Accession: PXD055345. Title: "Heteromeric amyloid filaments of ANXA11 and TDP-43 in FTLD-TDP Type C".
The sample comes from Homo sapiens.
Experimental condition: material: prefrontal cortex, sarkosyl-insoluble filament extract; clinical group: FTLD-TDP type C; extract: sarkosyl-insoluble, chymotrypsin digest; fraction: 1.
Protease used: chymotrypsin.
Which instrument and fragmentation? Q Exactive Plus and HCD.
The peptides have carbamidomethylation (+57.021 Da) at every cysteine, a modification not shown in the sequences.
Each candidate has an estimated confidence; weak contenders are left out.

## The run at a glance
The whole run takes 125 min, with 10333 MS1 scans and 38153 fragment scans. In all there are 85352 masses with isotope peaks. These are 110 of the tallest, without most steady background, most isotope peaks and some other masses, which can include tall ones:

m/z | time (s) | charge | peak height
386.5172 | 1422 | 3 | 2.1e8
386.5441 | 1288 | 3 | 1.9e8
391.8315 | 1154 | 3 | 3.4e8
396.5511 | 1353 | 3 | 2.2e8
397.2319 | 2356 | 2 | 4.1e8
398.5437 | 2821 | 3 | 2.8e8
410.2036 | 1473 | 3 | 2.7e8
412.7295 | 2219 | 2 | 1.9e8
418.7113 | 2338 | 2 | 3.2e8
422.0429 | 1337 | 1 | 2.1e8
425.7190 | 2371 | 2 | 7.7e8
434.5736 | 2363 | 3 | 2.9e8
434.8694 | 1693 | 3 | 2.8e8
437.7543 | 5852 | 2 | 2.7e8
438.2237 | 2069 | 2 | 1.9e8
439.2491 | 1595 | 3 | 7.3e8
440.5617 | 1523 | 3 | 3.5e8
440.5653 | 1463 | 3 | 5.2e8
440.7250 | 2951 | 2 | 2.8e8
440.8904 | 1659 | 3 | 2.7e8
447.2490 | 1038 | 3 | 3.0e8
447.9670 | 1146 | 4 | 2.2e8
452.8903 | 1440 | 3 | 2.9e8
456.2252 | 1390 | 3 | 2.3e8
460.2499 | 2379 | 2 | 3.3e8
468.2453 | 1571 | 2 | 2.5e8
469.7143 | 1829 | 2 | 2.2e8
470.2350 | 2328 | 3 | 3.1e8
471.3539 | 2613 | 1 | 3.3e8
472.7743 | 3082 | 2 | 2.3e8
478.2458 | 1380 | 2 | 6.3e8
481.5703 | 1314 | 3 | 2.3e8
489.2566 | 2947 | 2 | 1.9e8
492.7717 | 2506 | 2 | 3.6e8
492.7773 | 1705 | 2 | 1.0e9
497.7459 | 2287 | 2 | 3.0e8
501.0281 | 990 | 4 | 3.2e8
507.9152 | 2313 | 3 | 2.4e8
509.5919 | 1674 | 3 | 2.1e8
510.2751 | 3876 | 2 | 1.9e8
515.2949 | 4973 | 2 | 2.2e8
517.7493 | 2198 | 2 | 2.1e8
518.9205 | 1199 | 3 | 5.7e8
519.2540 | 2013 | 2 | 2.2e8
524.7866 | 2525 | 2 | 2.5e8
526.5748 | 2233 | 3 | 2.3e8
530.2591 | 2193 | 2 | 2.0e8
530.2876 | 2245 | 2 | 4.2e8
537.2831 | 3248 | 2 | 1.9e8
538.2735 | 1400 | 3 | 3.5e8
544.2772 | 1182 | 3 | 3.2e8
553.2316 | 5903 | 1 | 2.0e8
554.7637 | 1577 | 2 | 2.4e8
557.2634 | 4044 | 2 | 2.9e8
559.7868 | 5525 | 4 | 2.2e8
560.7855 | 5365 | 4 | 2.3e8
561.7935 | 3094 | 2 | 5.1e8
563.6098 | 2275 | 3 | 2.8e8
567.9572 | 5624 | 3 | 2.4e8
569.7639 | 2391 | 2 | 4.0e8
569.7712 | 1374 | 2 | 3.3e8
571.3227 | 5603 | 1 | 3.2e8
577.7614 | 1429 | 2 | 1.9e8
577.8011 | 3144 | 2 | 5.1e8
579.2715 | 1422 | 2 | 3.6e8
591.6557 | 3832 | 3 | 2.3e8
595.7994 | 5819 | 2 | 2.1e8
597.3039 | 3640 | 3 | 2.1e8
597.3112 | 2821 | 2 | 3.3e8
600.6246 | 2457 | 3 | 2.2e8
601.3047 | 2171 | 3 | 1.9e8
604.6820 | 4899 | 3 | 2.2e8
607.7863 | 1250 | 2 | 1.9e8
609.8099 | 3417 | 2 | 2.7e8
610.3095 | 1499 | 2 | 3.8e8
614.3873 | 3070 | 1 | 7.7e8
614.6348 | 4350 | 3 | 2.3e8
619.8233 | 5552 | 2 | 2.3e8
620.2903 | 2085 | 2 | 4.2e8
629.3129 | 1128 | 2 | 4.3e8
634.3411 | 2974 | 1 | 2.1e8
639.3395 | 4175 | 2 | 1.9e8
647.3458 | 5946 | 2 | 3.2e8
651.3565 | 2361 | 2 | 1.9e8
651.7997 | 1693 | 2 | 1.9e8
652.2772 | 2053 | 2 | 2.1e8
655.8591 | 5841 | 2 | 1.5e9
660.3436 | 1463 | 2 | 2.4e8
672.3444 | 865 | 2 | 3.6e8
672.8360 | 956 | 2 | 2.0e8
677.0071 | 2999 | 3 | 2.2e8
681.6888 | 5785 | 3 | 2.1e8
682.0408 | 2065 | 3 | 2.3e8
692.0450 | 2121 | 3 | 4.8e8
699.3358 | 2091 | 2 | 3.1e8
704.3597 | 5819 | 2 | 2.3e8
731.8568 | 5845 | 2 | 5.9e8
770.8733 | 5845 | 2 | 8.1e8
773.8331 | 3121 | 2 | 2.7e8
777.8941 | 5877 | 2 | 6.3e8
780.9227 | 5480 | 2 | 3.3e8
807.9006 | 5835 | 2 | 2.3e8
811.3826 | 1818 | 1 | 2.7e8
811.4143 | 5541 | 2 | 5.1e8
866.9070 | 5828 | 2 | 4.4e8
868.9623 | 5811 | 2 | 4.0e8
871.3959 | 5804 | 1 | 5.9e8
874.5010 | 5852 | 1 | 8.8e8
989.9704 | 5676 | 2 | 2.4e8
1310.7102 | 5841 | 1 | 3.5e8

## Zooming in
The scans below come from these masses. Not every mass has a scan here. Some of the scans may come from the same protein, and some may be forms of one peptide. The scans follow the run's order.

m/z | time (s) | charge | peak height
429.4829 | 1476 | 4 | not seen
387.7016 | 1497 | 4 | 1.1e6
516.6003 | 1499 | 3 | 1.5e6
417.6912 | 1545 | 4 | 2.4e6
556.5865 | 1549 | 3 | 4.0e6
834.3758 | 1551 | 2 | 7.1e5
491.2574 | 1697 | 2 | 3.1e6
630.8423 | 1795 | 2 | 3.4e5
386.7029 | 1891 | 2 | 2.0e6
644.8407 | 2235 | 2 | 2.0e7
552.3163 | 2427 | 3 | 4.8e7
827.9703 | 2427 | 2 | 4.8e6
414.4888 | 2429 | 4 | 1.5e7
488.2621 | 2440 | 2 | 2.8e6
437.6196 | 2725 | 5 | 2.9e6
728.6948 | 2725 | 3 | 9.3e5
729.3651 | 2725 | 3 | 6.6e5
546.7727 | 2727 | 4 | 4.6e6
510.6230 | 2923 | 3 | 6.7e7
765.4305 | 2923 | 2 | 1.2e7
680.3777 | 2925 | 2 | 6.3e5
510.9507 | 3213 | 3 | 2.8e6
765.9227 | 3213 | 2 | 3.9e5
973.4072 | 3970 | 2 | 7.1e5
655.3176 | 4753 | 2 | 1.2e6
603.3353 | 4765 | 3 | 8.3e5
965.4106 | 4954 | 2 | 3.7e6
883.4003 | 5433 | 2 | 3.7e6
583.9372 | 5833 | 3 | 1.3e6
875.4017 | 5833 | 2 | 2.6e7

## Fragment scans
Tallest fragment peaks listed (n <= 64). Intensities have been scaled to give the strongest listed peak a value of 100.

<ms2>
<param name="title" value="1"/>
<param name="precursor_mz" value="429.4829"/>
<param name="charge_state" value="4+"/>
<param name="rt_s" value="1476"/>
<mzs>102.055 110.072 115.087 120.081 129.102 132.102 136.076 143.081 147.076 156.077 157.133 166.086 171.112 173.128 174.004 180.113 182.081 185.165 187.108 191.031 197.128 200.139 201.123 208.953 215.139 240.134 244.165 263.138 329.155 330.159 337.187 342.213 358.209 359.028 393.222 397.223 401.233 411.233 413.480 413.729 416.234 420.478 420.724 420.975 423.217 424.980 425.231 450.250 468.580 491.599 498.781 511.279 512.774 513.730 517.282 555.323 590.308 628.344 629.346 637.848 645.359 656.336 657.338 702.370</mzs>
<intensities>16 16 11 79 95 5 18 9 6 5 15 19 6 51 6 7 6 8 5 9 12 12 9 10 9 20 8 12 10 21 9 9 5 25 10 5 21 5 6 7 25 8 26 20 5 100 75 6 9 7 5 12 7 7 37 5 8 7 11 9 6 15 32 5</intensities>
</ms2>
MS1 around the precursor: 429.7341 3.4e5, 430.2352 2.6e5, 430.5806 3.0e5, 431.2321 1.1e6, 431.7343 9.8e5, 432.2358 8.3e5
Proposed peptides: {"ELKEKERELHEKF": "doubtful"}
Protein: Septin-8 (SEPTIN8, Q92599), if the peptide is right
Fragment annotation:
a1: 102.055
imm(H): 110.072
imm(F): 120.081
y1: 166.086
a2: 215.139
y5++: 337.187
y12++++: 397.223
parent-H2O++++: 424.980
parent-NH3++++: 425.231
y11+++: 491.599
b8-H2O++: 512.774
b12+++: 517.282
b10-H2O++: 637.848
y5-NH3: 656.336
b11-H2O++: 702.370

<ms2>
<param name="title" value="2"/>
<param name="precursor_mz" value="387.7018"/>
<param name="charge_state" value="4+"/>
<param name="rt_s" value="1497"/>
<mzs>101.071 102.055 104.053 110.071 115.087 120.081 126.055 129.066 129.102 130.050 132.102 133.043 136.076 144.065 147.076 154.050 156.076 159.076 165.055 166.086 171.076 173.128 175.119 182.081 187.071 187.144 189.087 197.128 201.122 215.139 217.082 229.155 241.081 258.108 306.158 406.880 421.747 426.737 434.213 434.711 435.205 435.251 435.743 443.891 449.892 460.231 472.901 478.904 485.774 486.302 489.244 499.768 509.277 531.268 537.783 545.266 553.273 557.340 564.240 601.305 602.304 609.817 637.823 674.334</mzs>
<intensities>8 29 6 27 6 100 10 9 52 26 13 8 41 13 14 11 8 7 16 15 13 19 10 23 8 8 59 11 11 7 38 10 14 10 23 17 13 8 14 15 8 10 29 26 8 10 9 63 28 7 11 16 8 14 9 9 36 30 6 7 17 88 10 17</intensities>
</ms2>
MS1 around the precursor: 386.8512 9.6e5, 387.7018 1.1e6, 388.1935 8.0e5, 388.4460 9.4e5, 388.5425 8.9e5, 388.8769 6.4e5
Proposed peptides: {"LSELQRKEEEMR": "confident"}
Protein: Septin-8 (SEPTIN8, Q92599)
Fragment annotation:
imm(Q): 101.071
imm(E): 102.055
imm(M): 104.053
a2: 173.128
y1: 175.119
b2: 201.122
y2: 306.158
y9+++: 406.880
y3: 435.205
y10+++: 449.892
y11+++: 478.904
y7++: 489.244
y8++: 553.273
y4: 564.240
y9-NH3++: 601.305
y9++: 609.817
y10++: 674.334

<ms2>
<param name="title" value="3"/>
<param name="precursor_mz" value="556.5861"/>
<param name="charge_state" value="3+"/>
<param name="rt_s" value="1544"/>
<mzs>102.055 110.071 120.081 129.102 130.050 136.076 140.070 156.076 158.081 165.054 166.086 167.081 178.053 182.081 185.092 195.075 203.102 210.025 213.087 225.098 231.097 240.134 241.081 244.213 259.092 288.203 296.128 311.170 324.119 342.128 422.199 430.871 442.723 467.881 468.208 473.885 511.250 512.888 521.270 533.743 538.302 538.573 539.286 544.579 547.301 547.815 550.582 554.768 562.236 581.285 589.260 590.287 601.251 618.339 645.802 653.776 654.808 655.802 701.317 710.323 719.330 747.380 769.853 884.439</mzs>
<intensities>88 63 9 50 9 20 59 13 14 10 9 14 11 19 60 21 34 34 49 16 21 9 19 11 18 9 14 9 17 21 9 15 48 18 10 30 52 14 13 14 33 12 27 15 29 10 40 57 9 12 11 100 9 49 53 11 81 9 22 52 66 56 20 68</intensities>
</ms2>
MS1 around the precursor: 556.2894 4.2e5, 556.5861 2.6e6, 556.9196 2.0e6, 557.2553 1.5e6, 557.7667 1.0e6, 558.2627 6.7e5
Proposed peptides: {"ETEEASHHEACVRL": "confident"}
Protein: Septin-8 (SEPTIN8, Q92599)
Fragment annotation:
a1: 102.055
imm(H): 110.071
a2: 203.102
b2-H2O: 213.087
internal SH: 225.098
b2: 231.097
internal EE-H2O: 241.081
internal EE: 259.092
y2: 288.203
b3-H2O: 342.128
y7++: 442.723
y8++: 511.250
y4: 547.301
parent-H2O+++: 550.582
y9++: 554.768
y10-H2O++: 581.285
y10++: 590.287
y5: 618.339
y11-H2O++: 645.802
y11++: 654.808
y12-H2O++: 710.323
y12++: 719.330
y6: 747.380
y13++: 769.853
y7: 884.439

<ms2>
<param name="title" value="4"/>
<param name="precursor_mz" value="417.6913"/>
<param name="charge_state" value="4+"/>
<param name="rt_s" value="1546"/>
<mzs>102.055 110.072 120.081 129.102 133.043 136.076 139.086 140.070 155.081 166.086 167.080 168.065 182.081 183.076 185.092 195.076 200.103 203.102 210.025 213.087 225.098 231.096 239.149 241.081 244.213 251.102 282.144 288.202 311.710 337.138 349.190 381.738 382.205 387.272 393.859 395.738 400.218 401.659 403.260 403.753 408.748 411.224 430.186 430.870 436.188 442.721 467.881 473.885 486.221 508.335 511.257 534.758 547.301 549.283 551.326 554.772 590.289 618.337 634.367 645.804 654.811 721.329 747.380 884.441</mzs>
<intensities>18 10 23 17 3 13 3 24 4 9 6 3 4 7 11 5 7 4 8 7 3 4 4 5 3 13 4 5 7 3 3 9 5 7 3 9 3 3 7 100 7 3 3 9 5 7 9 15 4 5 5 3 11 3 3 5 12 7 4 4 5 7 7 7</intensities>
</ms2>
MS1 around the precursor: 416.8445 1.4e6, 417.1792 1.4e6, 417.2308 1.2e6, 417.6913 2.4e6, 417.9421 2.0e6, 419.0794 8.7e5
The same neutral mass as scan 3, in a different charge state and at about the same time. Shared peaks include scan 3's y5, y6, y7, y7++, y8++, y9++, y10++ and y11++.
Proposed peptides: {"ETEEASHHEACVRL": "confident"}
Protein: Septin-8 (SEPTIN8, Q92599)
Fragment annotation:
a1: 102.055
imm(H): 110.072
imm(C(cam)): 133.043
a2: 203.102
b2-H2O: 213.087
b2: 231.096
y2: 288.202
y3: 387.272
y10+++: 393.859
y7++: 442.721
y8++: 511.257
y4: 547.301
y9++: 554.772
y10++: 590.289
y5: 618.337
y11-H2O++: 645.804
y11++: 654.811
y6: 747.380
y7: 884.441

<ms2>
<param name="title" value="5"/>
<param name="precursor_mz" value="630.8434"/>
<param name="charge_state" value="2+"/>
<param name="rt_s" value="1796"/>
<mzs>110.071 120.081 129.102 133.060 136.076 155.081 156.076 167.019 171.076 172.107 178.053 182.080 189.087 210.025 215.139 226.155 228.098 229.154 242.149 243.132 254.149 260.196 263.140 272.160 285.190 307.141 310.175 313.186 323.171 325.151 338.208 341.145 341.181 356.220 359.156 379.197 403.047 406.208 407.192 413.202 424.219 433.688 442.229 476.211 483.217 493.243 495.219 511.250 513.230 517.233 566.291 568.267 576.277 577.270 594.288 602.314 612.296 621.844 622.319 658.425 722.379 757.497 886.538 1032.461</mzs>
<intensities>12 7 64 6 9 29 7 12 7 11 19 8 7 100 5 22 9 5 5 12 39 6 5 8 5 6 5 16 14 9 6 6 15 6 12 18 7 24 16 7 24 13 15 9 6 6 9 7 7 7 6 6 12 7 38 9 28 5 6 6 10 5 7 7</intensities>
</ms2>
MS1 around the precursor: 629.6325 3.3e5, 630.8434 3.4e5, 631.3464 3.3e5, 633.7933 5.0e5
Proposed peptides: {"GSTEEVKVGNKL": "leaning"}
Protein: Septin-8 (SEPTIN8, Q92599), if the peptide is right
Fragment annotation:
b3-H2O: 228.098
y2: 260.196
parent-H2O++: 621.844
parent-NH3++: 622.319
y6: 658.425
y7: 757.497
y8: 886.538

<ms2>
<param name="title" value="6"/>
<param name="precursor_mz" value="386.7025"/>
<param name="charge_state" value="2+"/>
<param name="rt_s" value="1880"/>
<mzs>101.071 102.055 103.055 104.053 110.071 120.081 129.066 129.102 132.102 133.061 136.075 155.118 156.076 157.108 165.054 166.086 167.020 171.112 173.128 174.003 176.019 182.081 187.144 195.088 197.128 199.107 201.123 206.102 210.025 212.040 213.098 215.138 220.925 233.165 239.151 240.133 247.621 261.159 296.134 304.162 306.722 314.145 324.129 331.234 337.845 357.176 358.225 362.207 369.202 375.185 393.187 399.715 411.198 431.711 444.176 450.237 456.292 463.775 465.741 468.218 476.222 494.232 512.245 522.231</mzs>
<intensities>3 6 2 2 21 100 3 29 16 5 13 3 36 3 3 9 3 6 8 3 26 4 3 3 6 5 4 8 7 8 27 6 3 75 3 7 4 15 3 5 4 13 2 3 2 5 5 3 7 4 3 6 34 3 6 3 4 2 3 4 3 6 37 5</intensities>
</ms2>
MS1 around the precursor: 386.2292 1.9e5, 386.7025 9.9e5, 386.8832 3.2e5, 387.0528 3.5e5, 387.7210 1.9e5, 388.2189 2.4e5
Proposed peptides: {"FITPTGH": "confident"}
Protein: Septin-8 (SEPTIN8, Q92599)
Fragment annotation:
imm(H): 110.071
imm(F): 120.081
y1: 156.076
internal TP-CO: 171.112
internal IT-CO: 187.144
y2-H2O: 195.088
internal IT-H2O: 197.128
internal TP: 199.107
y4++: 206.102
y2: 213.098
internal IT: 215.138
a2: 233.165
y5-H2O++: 247.621
b2: 261.159
y3-H2O: 296.134
y6-H2O++: 304.162
y3: 314.145
internal TPTG: 357.176
b3: 362.207
y4-H2O: 393.187
y4: 411.198
y5-H2O: 494.232
y5: 512.245

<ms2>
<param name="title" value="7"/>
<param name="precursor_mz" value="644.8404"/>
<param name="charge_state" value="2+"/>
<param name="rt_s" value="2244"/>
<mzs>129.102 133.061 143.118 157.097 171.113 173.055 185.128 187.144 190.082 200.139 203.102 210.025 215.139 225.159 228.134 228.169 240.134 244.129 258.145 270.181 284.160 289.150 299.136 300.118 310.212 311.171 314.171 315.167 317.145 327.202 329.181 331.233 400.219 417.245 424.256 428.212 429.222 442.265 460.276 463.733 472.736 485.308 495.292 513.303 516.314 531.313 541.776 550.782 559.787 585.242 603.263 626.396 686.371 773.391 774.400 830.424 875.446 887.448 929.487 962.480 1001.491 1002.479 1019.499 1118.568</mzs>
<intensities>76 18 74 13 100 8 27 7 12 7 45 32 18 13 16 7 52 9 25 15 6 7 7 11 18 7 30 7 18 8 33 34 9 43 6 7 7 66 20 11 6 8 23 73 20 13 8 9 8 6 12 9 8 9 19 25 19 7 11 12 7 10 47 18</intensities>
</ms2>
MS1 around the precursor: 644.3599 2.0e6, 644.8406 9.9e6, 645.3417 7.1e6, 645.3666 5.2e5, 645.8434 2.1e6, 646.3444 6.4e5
Proposed peptides: {"AVVGSTEEVKVGN": "confident"}
Protein: Septin-8 (SEPTIN8, Q92599)
Fragment annotation:
y1: 133.061
a2: 143.118
b2: 171.113
y2-NH3: 173.055
y2: 190.082
internal VGS: 244.129
b3: 270.181
y3: 289.150
b4: 327.202
y4-NH3: 400.219
y4: 417.245
y8-H2O++: 429.222
y9-H2O++: 472.736
y5: 516.314
y11-H2O++: 550.782
y11++: 559.787
y7: 774.400
y8: 875.446
y9: 962.480
y10-H2O: 1001.491
y10-NH3: 1002.479
y10: 1019.499
y11: 1118.568

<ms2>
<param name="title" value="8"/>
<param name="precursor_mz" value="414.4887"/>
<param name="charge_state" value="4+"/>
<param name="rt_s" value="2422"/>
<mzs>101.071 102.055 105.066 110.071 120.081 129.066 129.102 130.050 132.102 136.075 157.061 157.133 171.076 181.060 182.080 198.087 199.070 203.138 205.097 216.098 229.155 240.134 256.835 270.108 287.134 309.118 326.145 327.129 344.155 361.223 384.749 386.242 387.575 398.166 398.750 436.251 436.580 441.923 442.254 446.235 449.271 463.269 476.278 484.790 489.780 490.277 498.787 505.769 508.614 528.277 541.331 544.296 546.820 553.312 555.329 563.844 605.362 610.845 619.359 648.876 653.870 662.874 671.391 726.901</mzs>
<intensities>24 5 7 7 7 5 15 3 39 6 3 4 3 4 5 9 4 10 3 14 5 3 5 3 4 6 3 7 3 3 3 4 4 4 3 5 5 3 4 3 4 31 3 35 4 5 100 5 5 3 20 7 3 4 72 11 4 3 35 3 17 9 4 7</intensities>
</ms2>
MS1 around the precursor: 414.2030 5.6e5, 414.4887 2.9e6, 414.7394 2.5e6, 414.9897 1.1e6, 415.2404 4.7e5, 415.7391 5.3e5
Proposed peptides: {"NRRKAAVEALQSQAL": "confident"}
Protein: Septin-8 (SEPTIN8, Q92599)
Fragment annotation:
imm(Q): 101.071
imm(E): 102.055
y1: 132.102
internal QS-H2O: 198.087
y2: 203.138
internal QS: 216.098
internal SQA: 287.134
internal QSQ-H2O: 326.145
internal QSQ: 344.155
b7++: 398.750
b12+++: 442.254
b8++: 463.269
b9-H2O++: 489.780
b9-NH3++: 490.277
b9++: 498.787
b14+++: 508.614
y5-H2O: 528.277
b10-NH3++: 546.820
b10++: 555.329
b11-NH3++: 610.845
b11++: 619.359
b12-H2O++: 653.870
b12++: 662.874
b13++: 726.901

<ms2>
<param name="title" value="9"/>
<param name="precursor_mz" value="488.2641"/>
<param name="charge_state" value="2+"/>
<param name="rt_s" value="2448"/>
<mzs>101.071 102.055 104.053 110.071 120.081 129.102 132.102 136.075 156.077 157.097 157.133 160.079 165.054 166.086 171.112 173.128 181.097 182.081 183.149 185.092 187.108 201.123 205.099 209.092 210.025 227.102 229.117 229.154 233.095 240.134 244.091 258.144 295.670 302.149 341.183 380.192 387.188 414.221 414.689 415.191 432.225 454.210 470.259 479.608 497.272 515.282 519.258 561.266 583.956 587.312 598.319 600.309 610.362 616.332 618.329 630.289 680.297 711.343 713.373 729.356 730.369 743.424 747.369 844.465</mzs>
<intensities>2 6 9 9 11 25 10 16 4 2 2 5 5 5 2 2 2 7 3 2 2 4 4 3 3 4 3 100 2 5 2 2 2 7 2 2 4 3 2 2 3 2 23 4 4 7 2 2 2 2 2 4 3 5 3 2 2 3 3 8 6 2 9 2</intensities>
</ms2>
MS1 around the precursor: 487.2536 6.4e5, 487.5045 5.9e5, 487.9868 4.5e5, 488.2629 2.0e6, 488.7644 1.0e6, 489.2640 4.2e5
Proposed peptides: {"MTKASVEPL": "confident"}
Protein: Septin-8 (SEPTIN8, Q92599)
Fragment annotation:
imm(E): 102.055
imm(M): 104.053
y1: 132.102
internal SV: 187.108
internal VE-CO: 201.123
a2: 205.099
internal EP-H2O: 209.092
internal EP: 227.102
internal VE: 229.117
y2: 229.154
b2: 233.095
internal ASV-H2O: 240.134
internal ASV: 258.144
internal ASVE: 387.188
b4-H2O: 414.221
b4: 432.225
b5: 519.258
b6-H2O: 600.309
b6: 618.329
b7-H2O: 729.356
y7: 743.424
b7: 747.369

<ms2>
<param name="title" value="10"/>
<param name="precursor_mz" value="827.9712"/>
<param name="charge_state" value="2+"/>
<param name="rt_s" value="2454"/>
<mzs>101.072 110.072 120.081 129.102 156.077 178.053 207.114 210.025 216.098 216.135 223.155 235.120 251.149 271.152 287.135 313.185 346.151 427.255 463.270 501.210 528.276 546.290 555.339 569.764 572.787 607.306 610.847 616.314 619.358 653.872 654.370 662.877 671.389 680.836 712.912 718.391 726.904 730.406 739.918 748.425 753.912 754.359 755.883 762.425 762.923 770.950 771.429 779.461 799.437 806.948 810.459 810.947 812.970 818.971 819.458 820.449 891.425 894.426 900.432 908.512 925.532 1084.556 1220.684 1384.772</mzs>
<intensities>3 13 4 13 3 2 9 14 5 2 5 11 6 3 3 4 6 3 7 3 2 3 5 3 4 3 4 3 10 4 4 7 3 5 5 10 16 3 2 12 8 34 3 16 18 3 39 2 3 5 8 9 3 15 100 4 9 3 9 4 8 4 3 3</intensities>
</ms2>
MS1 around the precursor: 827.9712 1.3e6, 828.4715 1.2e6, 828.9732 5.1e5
The same neutral mass as scan 8, at another charge. Shared peaks include scan 8's b8++, b11++, b12++ and b13++.
Proposed peptides: {"NRRKAAVEALQSQAL": "confident"}
Protein: Septin-8 (SEPTIN8, Q92599)
Fragment annotation:
imm(Q): 101.072
internal QS: 216.098
b2: 271.152
internal SQA: 287.135
y3-H2O: 313.185
b3: 427.255
b8++: 463.270
y5-H2O: 528.276
y5: 546.290
b11-NH3++: 610.847
b11++: 619.358
b12-H2O++: 653.872
b12-NH3++: 654.370
b12++: 662.877
b13-NH3++: 718.391
b13++: 726.904
y7: 730.406
b14-NH3++: 753.912
b14++: 762.425
b14++ iso1: 762.923
y14++: 770.950
b7-NH3: 779.461
parent-H2O++: 818.971
parent-NH3++: 819.458
b8-NH3: 908.512
b8: 925.532
b11-NH3: 1220.684
y13: 1384.772

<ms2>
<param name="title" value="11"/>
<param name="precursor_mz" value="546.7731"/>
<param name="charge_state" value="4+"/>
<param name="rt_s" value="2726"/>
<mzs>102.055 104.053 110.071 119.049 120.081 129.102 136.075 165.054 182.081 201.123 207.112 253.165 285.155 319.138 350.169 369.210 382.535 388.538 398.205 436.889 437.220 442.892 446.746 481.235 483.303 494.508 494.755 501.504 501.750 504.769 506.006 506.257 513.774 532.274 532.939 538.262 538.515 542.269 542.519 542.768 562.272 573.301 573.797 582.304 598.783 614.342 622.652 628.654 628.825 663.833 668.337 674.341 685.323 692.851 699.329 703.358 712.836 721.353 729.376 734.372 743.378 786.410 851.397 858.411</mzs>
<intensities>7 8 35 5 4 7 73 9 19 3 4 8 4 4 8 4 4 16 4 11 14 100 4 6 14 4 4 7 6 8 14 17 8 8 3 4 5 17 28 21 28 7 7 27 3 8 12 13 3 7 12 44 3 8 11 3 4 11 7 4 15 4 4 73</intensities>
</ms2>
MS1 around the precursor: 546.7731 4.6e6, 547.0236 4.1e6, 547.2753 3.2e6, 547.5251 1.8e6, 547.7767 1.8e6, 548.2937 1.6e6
Proposed peptides: {"IRVNMEDLREQTHSRHY": "confident"}
Protein: Septin-8 (SEPTIN8, Q92599)
Fragment annotation:
imm(E): 102.055
imm(M): 104.053
imm(H): 110.071
imm(Y): 136.075
y1: 182.081
b2-NH3: 253.165
y2: 319.138
y5++: 350.169
y10+++: 442.892
y11+++: 481.235
b4: 483.303
parent-H2O++++: 542.269
parent-NH3++++: 542.519
parent-NH3++++ iso1: 542.768
y4: 562.272
y9-NH3++: 598.783
b5: 614.342
b15+++: 622.652
b10++: 628.825
y10++: 663.833
b16+++: 668.337
b11++: 692.851
y5: 699.329
y11-NH3++: 712.836
y11++: 721.353
b12-H2O++: 734.372
b6: 743.378
y13++: 851.397
b7: 858.411

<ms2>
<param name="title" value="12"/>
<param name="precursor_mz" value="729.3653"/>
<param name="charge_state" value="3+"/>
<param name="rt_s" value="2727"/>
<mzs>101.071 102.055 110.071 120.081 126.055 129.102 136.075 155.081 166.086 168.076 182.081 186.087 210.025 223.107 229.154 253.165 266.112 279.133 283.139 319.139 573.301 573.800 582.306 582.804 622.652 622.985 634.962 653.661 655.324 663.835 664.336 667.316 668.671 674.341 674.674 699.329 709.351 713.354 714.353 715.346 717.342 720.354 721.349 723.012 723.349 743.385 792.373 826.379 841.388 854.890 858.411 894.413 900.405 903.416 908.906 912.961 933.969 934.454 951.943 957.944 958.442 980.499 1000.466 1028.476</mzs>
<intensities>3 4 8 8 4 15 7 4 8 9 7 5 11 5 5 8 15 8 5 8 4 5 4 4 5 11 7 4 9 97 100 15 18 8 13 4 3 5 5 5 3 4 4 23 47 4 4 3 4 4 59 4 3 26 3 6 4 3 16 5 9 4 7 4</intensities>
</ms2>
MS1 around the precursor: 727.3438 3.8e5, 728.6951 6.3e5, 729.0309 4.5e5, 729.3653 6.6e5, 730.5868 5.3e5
Proposed peptides: {"IRVNMEDLREQTHSRHY as its M+2 isotope": "fairly confident"}
Protein: Septin-8 (SEPTIN8, Q92599)
Fragment annotation:
imm(Q): 101.071
imm(E): 102.055
imm(H): 110.071
imm(Y): 136.075
y1: 182.081
b2-NH3: 253.165
y2: 319.139
y10-NH3++: 655.324
y10++: 663.835
y10++ iso1: 664.336
y5: 699.329
y11++: 721.349
parent-NH3+++: 723.012
parent-NH3+++ iso1: 723.349
b6: 743.385
b7-NH3: 841.388
b7: 858.411
y15++: 957.944
y15++ iso1: 958.442

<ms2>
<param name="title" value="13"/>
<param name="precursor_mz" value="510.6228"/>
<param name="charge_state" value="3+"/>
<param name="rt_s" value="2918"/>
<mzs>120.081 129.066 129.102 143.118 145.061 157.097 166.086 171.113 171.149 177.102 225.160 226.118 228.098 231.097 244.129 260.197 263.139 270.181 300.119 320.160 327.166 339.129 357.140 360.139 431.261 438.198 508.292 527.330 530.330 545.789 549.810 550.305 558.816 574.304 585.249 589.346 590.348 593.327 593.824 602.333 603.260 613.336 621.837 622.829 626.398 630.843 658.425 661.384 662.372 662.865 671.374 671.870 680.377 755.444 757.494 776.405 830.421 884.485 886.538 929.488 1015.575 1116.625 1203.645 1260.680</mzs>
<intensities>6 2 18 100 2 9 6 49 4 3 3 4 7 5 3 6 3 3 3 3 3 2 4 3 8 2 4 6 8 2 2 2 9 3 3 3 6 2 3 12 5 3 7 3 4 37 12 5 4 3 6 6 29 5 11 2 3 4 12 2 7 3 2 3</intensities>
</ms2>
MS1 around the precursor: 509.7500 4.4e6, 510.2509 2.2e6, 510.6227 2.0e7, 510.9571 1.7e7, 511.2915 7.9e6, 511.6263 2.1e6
Compared with scan 7, this peptide measures about 241.18 Da heavier. Shared peaks include that scan's b2 and b3. Shifted by that mass: scan 7's y2 to 431.261 (y4 here), y3 to 530.330 (y5 here), y4 to 658.425 (y6 here), y5 to 757.494 (y7 here), y7 to 1015.575 (y9 here).
Proposed peptides: {"AVVGSTEEVKVGNKL": "confident"}
Protein: Septin-8 (SEPTIN8, Q92599)
Fragment annotation:
internal VG-CO: 129.102
a2: 143.118
internal GS: 145.061
internal VG: 157.097
b2: 171.113
internal VGS-H2O: 226.118
internal TE: 231.097
internal VGS: 244.129
y2: 260.197
b3: 270.181
internal TEE: 360.139
y4: 431.261
y9++: 508.292
y5: 530.330
y10-H2O++: 549.810
b11++: 550.305
y10++: 558.816
y11-H2O++: 593.327
y11-NH3++: 593.824
y11++: 602.333
y12-H2O++: 621.837
y12++: 630.843
y6: 658.425
y13-H2O++: 671.374
y13-NH3++: 671.870
y13++: 680.377
y7: 757.494
y8: 886.538
y9: 1015.575
y10: 1116.625
y12: 1260.680

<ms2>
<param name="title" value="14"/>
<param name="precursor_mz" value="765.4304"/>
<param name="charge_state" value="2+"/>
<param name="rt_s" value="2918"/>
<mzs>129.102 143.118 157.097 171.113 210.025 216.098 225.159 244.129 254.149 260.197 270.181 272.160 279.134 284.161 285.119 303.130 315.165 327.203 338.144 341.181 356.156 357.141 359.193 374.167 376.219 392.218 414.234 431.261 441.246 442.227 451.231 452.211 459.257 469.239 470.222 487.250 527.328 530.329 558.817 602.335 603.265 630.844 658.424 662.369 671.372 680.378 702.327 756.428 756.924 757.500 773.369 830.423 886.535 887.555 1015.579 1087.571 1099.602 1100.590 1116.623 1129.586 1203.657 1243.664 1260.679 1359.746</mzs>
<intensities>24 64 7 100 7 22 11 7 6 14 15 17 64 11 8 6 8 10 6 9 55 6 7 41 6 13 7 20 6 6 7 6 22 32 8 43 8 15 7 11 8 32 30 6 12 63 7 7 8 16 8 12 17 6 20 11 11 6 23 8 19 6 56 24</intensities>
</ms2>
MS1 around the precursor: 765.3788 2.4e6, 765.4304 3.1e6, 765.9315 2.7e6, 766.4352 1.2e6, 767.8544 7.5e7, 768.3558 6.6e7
Same neutral mass as scan 13, at another charge and at about the same time. Recurring here: scan 13's y8, y9, y10, y10++, y11++, y12, y12++ and y13++.
Proposed peptides: {"AVVGSTEEVKVGNKL": "confident"}
Protein: Septin-8 (SEPTIN8, Q92599)
Fragment annotation:
internal VG-CO: 129.102
a2: 143.118
internal VG: 157.097
b2: 171.113
internal VGS: 244.129
y2: 260.197
b3: 270.181
b4: 327.203
b5: 414.234
y4: 431.261
y5: 530.329
y10++: 558.817
y11++: 602.335
y12++: 630.844
y6: 658.424
y13-H2O++: 671.372
y13++: 680.378
parent-H2O++: 756.428
parent-NH3++: 756.924
y7: 757.500
b8: 773.369
y8: 886.535
y9: 1015.579
b11: 1099.602
y10: 1116.623
y11: 1203.657
y12-NH3: 1243.664
y12: 1260.679
y13: 1359.746

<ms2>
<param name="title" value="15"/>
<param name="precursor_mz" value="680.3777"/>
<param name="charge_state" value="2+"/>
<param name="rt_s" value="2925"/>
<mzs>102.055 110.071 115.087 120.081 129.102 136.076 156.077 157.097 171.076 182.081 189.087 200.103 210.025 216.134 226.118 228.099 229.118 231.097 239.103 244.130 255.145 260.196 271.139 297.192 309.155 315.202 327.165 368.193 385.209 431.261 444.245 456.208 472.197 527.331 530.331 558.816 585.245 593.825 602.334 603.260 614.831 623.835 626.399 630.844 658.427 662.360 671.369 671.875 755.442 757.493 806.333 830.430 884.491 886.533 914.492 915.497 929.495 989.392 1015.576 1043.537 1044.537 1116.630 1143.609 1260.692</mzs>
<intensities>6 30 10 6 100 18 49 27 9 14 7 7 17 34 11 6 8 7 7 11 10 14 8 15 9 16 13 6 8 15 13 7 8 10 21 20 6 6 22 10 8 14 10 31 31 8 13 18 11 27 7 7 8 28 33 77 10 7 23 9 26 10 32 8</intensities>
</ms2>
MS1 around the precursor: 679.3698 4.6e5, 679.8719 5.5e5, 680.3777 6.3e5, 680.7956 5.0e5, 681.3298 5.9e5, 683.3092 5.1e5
Compared with scan 14, this peptide measures about 170.11 Da lighter. Recurring here: scan 14's y7, y8, y9, y10, y10++, y11++, y12 and y12++. Shifted by that mass: scan 14's b4 to 157.097 (b2 here), b5 to 244.130 (b3 here), b8 to 603.260 (b6 here), b11 to 929.495 (b9 here).
Proposed peptides: {"VGSTEEVKVGNKL": "confident"}
Protein: Septin-8 (SEPTIN8, Q92599)
Fragment annotation:
imm(E): 102.055
a2: 129.102
b2: 157.097
internal ST-H2O: 171.076
internal ST: 189.087
a3: 216.134
b3-H2O: 226.118
internal EV: 229.118
internal TE: 231.097
b3: 244.130
y2: 260.196
internal VGN: 271.139
b4-H2O: 327.165
y4: 431.261
b5-H2O: 456.208
y5: 530.331
y10++: 558.816
y11-NH3++: 593.825
y11++: 602.334
b6: 603.260
b12++: 614.831
y12++: 630.844
y6: 658.427
parent-H2O++: 671.369
parent-H2O++ iso1: 671.875
y7: 757.493
b8: 830.430
y8: 886.533
b9: 929.495
y9: 1015.576
y10: 1116.630
y12: 1260.692

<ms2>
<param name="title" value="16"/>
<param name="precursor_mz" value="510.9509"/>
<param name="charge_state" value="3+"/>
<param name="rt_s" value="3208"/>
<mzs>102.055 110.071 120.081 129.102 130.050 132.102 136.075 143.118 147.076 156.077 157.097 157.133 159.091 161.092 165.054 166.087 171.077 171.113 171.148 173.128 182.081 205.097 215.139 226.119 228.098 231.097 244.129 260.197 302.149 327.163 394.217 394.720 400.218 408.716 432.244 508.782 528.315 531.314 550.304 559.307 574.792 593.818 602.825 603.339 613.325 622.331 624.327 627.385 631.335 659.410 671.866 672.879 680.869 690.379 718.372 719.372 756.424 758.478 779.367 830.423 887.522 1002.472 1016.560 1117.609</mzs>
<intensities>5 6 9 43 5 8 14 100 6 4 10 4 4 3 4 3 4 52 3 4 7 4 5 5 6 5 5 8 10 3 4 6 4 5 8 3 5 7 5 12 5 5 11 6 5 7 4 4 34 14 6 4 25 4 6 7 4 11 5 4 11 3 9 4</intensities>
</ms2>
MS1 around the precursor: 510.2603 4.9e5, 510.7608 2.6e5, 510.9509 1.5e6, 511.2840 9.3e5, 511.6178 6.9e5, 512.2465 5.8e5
Against scan 13, this peptide measures about 0.98 Da heavier. Shared peaks include that scan's b2, b11++ and y2. Shifted by that mass: scan 13's y4 to 432.244, y5 to 531.314, y6 to 659.410, y7 to 758.478, y8 to 887.522.
Proposed peptides: {"AVVGSTEEVKVGN[Deamidated]KL": "confident"}
Protein: Septin-8 (SEPTIN8, Q92599)
Fragment annotation:
imm(E): 102.055
internal VG-CO: 129.102
y1: 132.102
a2: 143.118
internal VG: 157.097
b2: 171.113
internal TE: 231.097
internal N[Deamidated]K: 244.129
y2: 260.197
internal KVGN[Deamidated]: 400.218
y4: 432.244
y9++: 508.782
y5: 531.314
b11++: 550.304
y10++: 559.307
y11-H2O++: 593.818
y11++: 602.825
y12-H2O++: 622.331
y12++: 631.335
y6: 659.410
y13-H2O++: 671.866
y13++: 680.869
y7: 758.478
y8: 887.522
y9: 1016.560
y10: 1117.609

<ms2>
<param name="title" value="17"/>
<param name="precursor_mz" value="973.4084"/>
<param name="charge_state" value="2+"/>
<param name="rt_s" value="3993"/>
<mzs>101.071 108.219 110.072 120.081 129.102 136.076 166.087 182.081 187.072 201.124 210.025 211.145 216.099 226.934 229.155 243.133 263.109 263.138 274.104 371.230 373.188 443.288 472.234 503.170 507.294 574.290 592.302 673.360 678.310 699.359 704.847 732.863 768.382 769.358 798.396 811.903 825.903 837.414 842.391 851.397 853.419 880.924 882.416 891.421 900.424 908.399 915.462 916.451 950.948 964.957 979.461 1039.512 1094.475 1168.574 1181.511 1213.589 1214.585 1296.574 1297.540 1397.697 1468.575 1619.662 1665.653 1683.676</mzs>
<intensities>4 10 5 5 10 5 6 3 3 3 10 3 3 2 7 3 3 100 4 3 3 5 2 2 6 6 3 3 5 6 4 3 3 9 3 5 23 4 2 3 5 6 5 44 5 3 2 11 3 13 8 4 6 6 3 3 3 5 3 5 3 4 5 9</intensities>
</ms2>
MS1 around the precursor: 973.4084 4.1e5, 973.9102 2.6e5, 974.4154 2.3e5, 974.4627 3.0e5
Proposed peptides: {"KLEEM[Oxidation]GFQDSDGDSQPF": "confident"}
Protein: Septin-8 (SEPTIN8, Q92599)
Fragment annotation:
imm(Q): 101.071
imm(F): 120.081
y1: 166.087
y2: 263.138
b3: 371.230
y3-H2O: 373.188
b7: 851.397
b8: 979.461
b9: 1094.475
b10: 1181.511
b13: 1468.575
b15-H2O: 1665.653
b15: 1683.676

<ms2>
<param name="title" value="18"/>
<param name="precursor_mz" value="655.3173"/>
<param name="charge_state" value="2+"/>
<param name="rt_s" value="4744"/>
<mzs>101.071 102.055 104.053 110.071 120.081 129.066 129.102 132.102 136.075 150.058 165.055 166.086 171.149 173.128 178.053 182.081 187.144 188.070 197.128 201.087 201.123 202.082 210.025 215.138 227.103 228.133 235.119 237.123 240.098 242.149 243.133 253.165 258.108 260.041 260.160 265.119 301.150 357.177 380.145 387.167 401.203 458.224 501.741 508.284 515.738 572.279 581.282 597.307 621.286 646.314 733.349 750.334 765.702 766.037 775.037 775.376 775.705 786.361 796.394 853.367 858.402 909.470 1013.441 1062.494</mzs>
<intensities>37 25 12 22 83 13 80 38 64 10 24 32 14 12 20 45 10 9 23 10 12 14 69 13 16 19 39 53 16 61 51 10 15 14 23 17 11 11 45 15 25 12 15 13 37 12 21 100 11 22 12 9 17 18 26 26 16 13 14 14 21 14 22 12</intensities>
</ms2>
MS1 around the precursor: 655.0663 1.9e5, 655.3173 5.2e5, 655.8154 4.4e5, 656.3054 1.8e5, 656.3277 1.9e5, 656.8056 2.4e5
Proposed peptides: {"TYDLQESNVQL": "confident"}
Protein: Septin-8 (SEPTIN8, Q92599)
Fragment annotation:
imm(Q): 101.071
imm(E): 102.055
y1: 132.102
imm(Y): 136.075
a2: 237.123
y2-H2O: 242.149
y2-NH3: 243.133
y2: 260.160
b2: 265.119
internal SNV: 301.150
internal DLQ: 357.177
b3: 380.145
internal LQES: 458.224
b5: 621.286
parent-H2O++: 646.314
b6: 750.334

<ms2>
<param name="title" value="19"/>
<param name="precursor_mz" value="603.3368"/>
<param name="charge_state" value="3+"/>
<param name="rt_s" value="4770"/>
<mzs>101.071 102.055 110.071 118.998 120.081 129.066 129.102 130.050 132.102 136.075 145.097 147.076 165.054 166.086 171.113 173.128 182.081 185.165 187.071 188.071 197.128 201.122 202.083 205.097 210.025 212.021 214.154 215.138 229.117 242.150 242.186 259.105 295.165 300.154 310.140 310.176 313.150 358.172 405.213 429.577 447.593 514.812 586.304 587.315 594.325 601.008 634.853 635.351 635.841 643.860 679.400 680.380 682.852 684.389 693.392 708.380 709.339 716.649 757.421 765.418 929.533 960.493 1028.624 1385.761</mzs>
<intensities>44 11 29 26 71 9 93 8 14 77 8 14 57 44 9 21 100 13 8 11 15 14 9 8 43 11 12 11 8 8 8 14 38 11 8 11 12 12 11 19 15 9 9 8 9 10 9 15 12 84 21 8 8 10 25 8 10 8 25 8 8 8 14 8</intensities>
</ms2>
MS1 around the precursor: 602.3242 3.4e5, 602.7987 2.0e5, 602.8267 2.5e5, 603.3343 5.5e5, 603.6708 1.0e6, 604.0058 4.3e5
Proposed peptides: {"KIKIM[Oxidation]GELVSNGVQIY": "fairly confident"}
Protein: Septin-8 (SEPTIN8, Q92599)
Fragment annotation:
imm(Q): 101.071
imm(E): 102.055
imm(Y): 136.075
y1: 182.081
b2: 242.186
internal SNG: 259.105
y2: 295.165
internal GEL: 300.154
internal VSNG: 358.172
y3-H2O: 405.213
b9++: 514.812
b12-H2O++: 634.853
b12-NH3++: 635.351
b12++: 643.860
b13-H2O++: 684.389
b13++: 693.392
b14++: 757.421
b8: 929.533
b9: 1028.624
b13: 1385.761

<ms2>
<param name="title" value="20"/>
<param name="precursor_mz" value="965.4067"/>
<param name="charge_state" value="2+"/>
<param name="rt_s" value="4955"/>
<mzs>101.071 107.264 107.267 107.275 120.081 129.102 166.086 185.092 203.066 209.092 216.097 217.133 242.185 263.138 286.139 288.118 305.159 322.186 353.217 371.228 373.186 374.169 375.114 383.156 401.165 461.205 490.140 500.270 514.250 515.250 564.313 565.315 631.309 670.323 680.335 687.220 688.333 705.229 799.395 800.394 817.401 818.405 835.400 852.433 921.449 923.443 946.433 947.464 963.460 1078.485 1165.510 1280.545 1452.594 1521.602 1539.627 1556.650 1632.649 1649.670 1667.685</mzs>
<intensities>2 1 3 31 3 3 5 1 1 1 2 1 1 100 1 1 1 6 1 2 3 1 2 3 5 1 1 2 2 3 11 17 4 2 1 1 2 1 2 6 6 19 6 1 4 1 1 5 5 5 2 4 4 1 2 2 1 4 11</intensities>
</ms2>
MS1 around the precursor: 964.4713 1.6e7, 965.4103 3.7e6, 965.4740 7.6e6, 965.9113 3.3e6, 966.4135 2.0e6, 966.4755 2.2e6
Compared with scan 17, this peptide measures about 16.00 Da lighter. Shared peaks include scan 17's b3, y1 and y2. Shifted by that mass: that scan's b7 to 835.400, b8 to 963.460, b9 to 1078.485, b10 to 1165.510, b13 to 1452.594.
Proposed peptides: {"KLEEMGFQDSDGDSQPF": "confident"}
Protein: Septin-8 (SEPTIN8, Q92599)
Fragment annotation:
imm(Q): 101.071
imm(F): 120.081
y1: 166.086
internal DS: 203.066
internal SQ: 216.097
b2: 242.185
y2: 263.138
b3-H2O: 353.217
b3: 371.228
y3-H2O: 373.186
y3-NH3: 374.169
internal DSDG: 375.114
y4-NH3: 461.205
b4: 500.270
b5: 631.309
b6-H2O: 670.323
b6: 688.333
b7: 835.400
b8-NH3: 946.433
b8: 963.460
b9: 1078.485
b10: 1165.510
b11: 1280.545
b13: 1452.594
b14-H2O: 1521.602
b14: 1539.627
b15-H2O: 1649.670
b15: 1667.685

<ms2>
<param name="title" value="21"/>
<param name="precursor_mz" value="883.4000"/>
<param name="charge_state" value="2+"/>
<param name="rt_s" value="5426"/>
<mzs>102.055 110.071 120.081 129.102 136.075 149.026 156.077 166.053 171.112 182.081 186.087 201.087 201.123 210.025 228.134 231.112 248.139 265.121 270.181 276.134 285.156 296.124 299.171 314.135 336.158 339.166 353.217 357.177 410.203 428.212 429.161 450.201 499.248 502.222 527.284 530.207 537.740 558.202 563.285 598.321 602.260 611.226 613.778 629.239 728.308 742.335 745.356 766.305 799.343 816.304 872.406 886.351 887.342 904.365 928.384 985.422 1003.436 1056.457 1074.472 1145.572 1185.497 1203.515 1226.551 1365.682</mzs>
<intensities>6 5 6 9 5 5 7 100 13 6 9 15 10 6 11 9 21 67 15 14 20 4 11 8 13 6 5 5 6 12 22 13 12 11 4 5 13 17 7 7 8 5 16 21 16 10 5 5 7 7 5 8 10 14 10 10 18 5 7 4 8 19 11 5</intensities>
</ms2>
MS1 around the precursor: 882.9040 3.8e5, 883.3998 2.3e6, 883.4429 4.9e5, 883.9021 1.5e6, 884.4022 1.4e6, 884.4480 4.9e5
Proposed peptides: {"QFPTDDEAVAEINAVM[Oxidation]": "confident"}
Protein: Septin-8 (SEPTIN8, Q92599)
Fragment annotation:
imm(E): 102.055
imm(F): 120.081
y1: 166.053
internal AV: 171.112
internal NA: 186.087
internal EA: 201.087
y2-CH4SO: 201.123
internal IN: 228.134
a2: 248.139
y2: 265.121
b2: 276.134
internal NAV: 285.156
internal PTD-H2O: 296.124
internal INA: 299.171
internal PTD: 314.135
y3: 336.158
internal EIN-H2O: 339.166
internal EIN: 357.177
internal AEIN: 428.212
internal PTDD: 429.161
y4: 450.201
internal PTDDE: 558.202
y5: 563.285
internal PTDDEA: 629.239
y7-H2O: 745.356
b7-NH3: 816.304
b8-H2O: 886.351
b8-NH3: 887.342
b8: 904.365
b9-H2O: 985.422
b9: 1003.436
b10-H2O: 1056.457
b10: 1074.472
b11-H2O: 1185.497
b11: 1203.515

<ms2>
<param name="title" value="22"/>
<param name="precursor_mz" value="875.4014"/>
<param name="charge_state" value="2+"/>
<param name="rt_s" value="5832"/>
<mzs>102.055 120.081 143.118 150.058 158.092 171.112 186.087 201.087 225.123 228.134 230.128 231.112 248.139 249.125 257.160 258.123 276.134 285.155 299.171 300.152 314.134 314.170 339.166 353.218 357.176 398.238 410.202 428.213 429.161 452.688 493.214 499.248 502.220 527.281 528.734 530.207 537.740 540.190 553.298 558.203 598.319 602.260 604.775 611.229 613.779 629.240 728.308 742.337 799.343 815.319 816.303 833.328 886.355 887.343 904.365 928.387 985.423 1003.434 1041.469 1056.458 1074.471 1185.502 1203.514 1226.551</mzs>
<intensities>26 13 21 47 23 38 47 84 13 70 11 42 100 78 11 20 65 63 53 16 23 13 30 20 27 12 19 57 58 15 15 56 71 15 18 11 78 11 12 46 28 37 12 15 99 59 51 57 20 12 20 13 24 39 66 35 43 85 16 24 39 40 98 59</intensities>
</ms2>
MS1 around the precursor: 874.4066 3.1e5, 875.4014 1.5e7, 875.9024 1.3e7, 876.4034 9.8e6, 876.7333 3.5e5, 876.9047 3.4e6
Against scan 21, this peptide measures about 16.00 Da lighter. The peaks in common include that scan's b2, b8, b9, b10 and b11. Moved by the same mass: that scan's y1 to 150.058, y2 to 249.125.
Proposed peptides: {"QFPTDDEAVAEINAVM": "confident"}
Protein: Septin-8 (SEPTIN8, Q92599)
Fragment annotation:
imm(E): 102.055
imm(F): 120.081
y1: 150.058
a2: 248.139
y2: 249.125
b2-H2O: 258.123
b2: 276.134
internal NAV: 285.155
internal INA: 299.171
internal PTD: 314.134
internal AEI: 314.170
internal EIN-H2O: 339.166
internal EIN: 357.176
internal INAV: 398.238
internal AEIN: 428.213
internal PTDD: 429.161
internal PTDDE: 558.203
internal PTDDEA: 629.240
b7-H2O: 815.319
b7-NH3: 816.303
b7: 833.328
b8-H2O: 886.355
b8-NH3: 887.343
b8: 904.365
b9-H2O: 985.423
b9: 1003.434
b10-H2O: 1056.458
b10: 1074.471
b11-H2O: 1185.502
b11: 1203.514

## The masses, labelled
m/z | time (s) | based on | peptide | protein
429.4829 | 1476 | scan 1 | ELKEKERELHEKF (only a guess) | SEPTIN8, if the peptide is right
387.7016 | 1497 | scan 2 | LSELQRKEEEMR | SEPTIN8
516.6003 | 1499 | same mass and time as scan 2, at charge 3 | LSELQRKEEEMR | SEPTIN8
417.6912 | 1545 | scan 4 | ETEEASHHEACVRL | SEPTIN8
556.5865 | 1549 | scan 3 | ETEEASHHEACVRL | SEPTIN8
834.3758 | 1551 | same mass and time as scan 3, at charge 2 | ETEEASHHEACVRL | SEPTIN8
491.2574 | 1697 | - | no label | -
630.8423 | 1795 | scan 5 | GSTEEVKVGNKL (uncertain) | SEPTIN8, if the peptide is right
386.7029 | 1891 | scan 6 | FITPTGH | SEPTIN8
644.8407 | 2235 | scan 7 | AVVGSTEEVKVGN | SEPTIN8
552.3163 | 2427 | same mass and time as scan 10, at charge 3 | NRRKAAVEALQSQAL | SEPTIN8
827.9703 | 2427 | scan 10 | NRRKAAVEALQSQAL | SEPTIN8
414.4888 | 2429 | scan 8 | NRRKAAVEALQSQAL | SEPTIN8
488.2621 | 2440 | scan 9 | MTKASVEPL | SEPTIN8
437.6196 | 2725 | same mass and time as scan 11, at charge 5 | IRVNMEDLREQTHSRHY | SEPTIN8
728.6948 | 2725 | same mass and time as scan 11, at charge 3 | IRVNMEDLREQTHSRHY | SEPTIN8
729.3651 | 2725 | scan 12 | IRVNMEDLREQTHSRHY as its M+2 isotope | SEPTIN8
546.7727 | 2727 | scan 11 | IRVNMEDLREQTHSRHY | SEPTIN8
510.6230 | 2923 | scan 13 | AVVGSTEEVKVGNKL | SEPTIN8
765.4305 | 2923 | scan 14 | AVVGSTEEVKVGNKL | SEPTIN8
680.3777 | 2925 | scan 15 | VGSTEEVKVGNKL | SEPTIN8
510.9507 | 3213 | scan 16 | AVVGSTEEVKVGN[Deamidated]KL | SEPTIN8
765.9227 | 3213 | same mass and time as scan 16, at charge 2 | AVVGSTEEVKVGN[Deamidated]KL | SEPTIN8
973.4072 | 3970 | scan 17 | KLEEM[Oxidation]GFQDSDGDSQPF | SEPTIN8
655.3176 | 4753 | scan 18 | TYDLQESNVQL | SEPTIN8
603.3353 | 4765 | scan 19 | KIKIM[Oxidation]GELVSNGVQIY | SEPTIN8
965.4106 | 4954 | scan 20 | KLEEMGFQDSDGDSQPF | SEPTIN8
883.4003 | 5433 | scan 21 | QFPTDDEAVAEINAVM[Oxidation] | SEPTIN8
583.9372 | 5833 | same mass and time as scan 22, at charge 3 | QFPTDDEAVAEINAVM | SEPTIN8
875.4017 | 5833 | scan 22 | QFPTDDEAVAEINAVM | SEPTIN8

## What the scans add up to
- Scans 2, 3, 4, 6, 7, 8, 9, 10, 11, 12, 13, 14, 15, 16, 17, 18, 19, 20, 21 and 22: 13 peptides of Septin-8 (SEPTIN8, Q92599). These scans cover residues 70-83, 87-97, 156-162, 200-231, 238-252, 281-297, 304-320, 334-345, 399-413 and 449-457 of its 483 residues. Scans 1 and 5 may belong here too.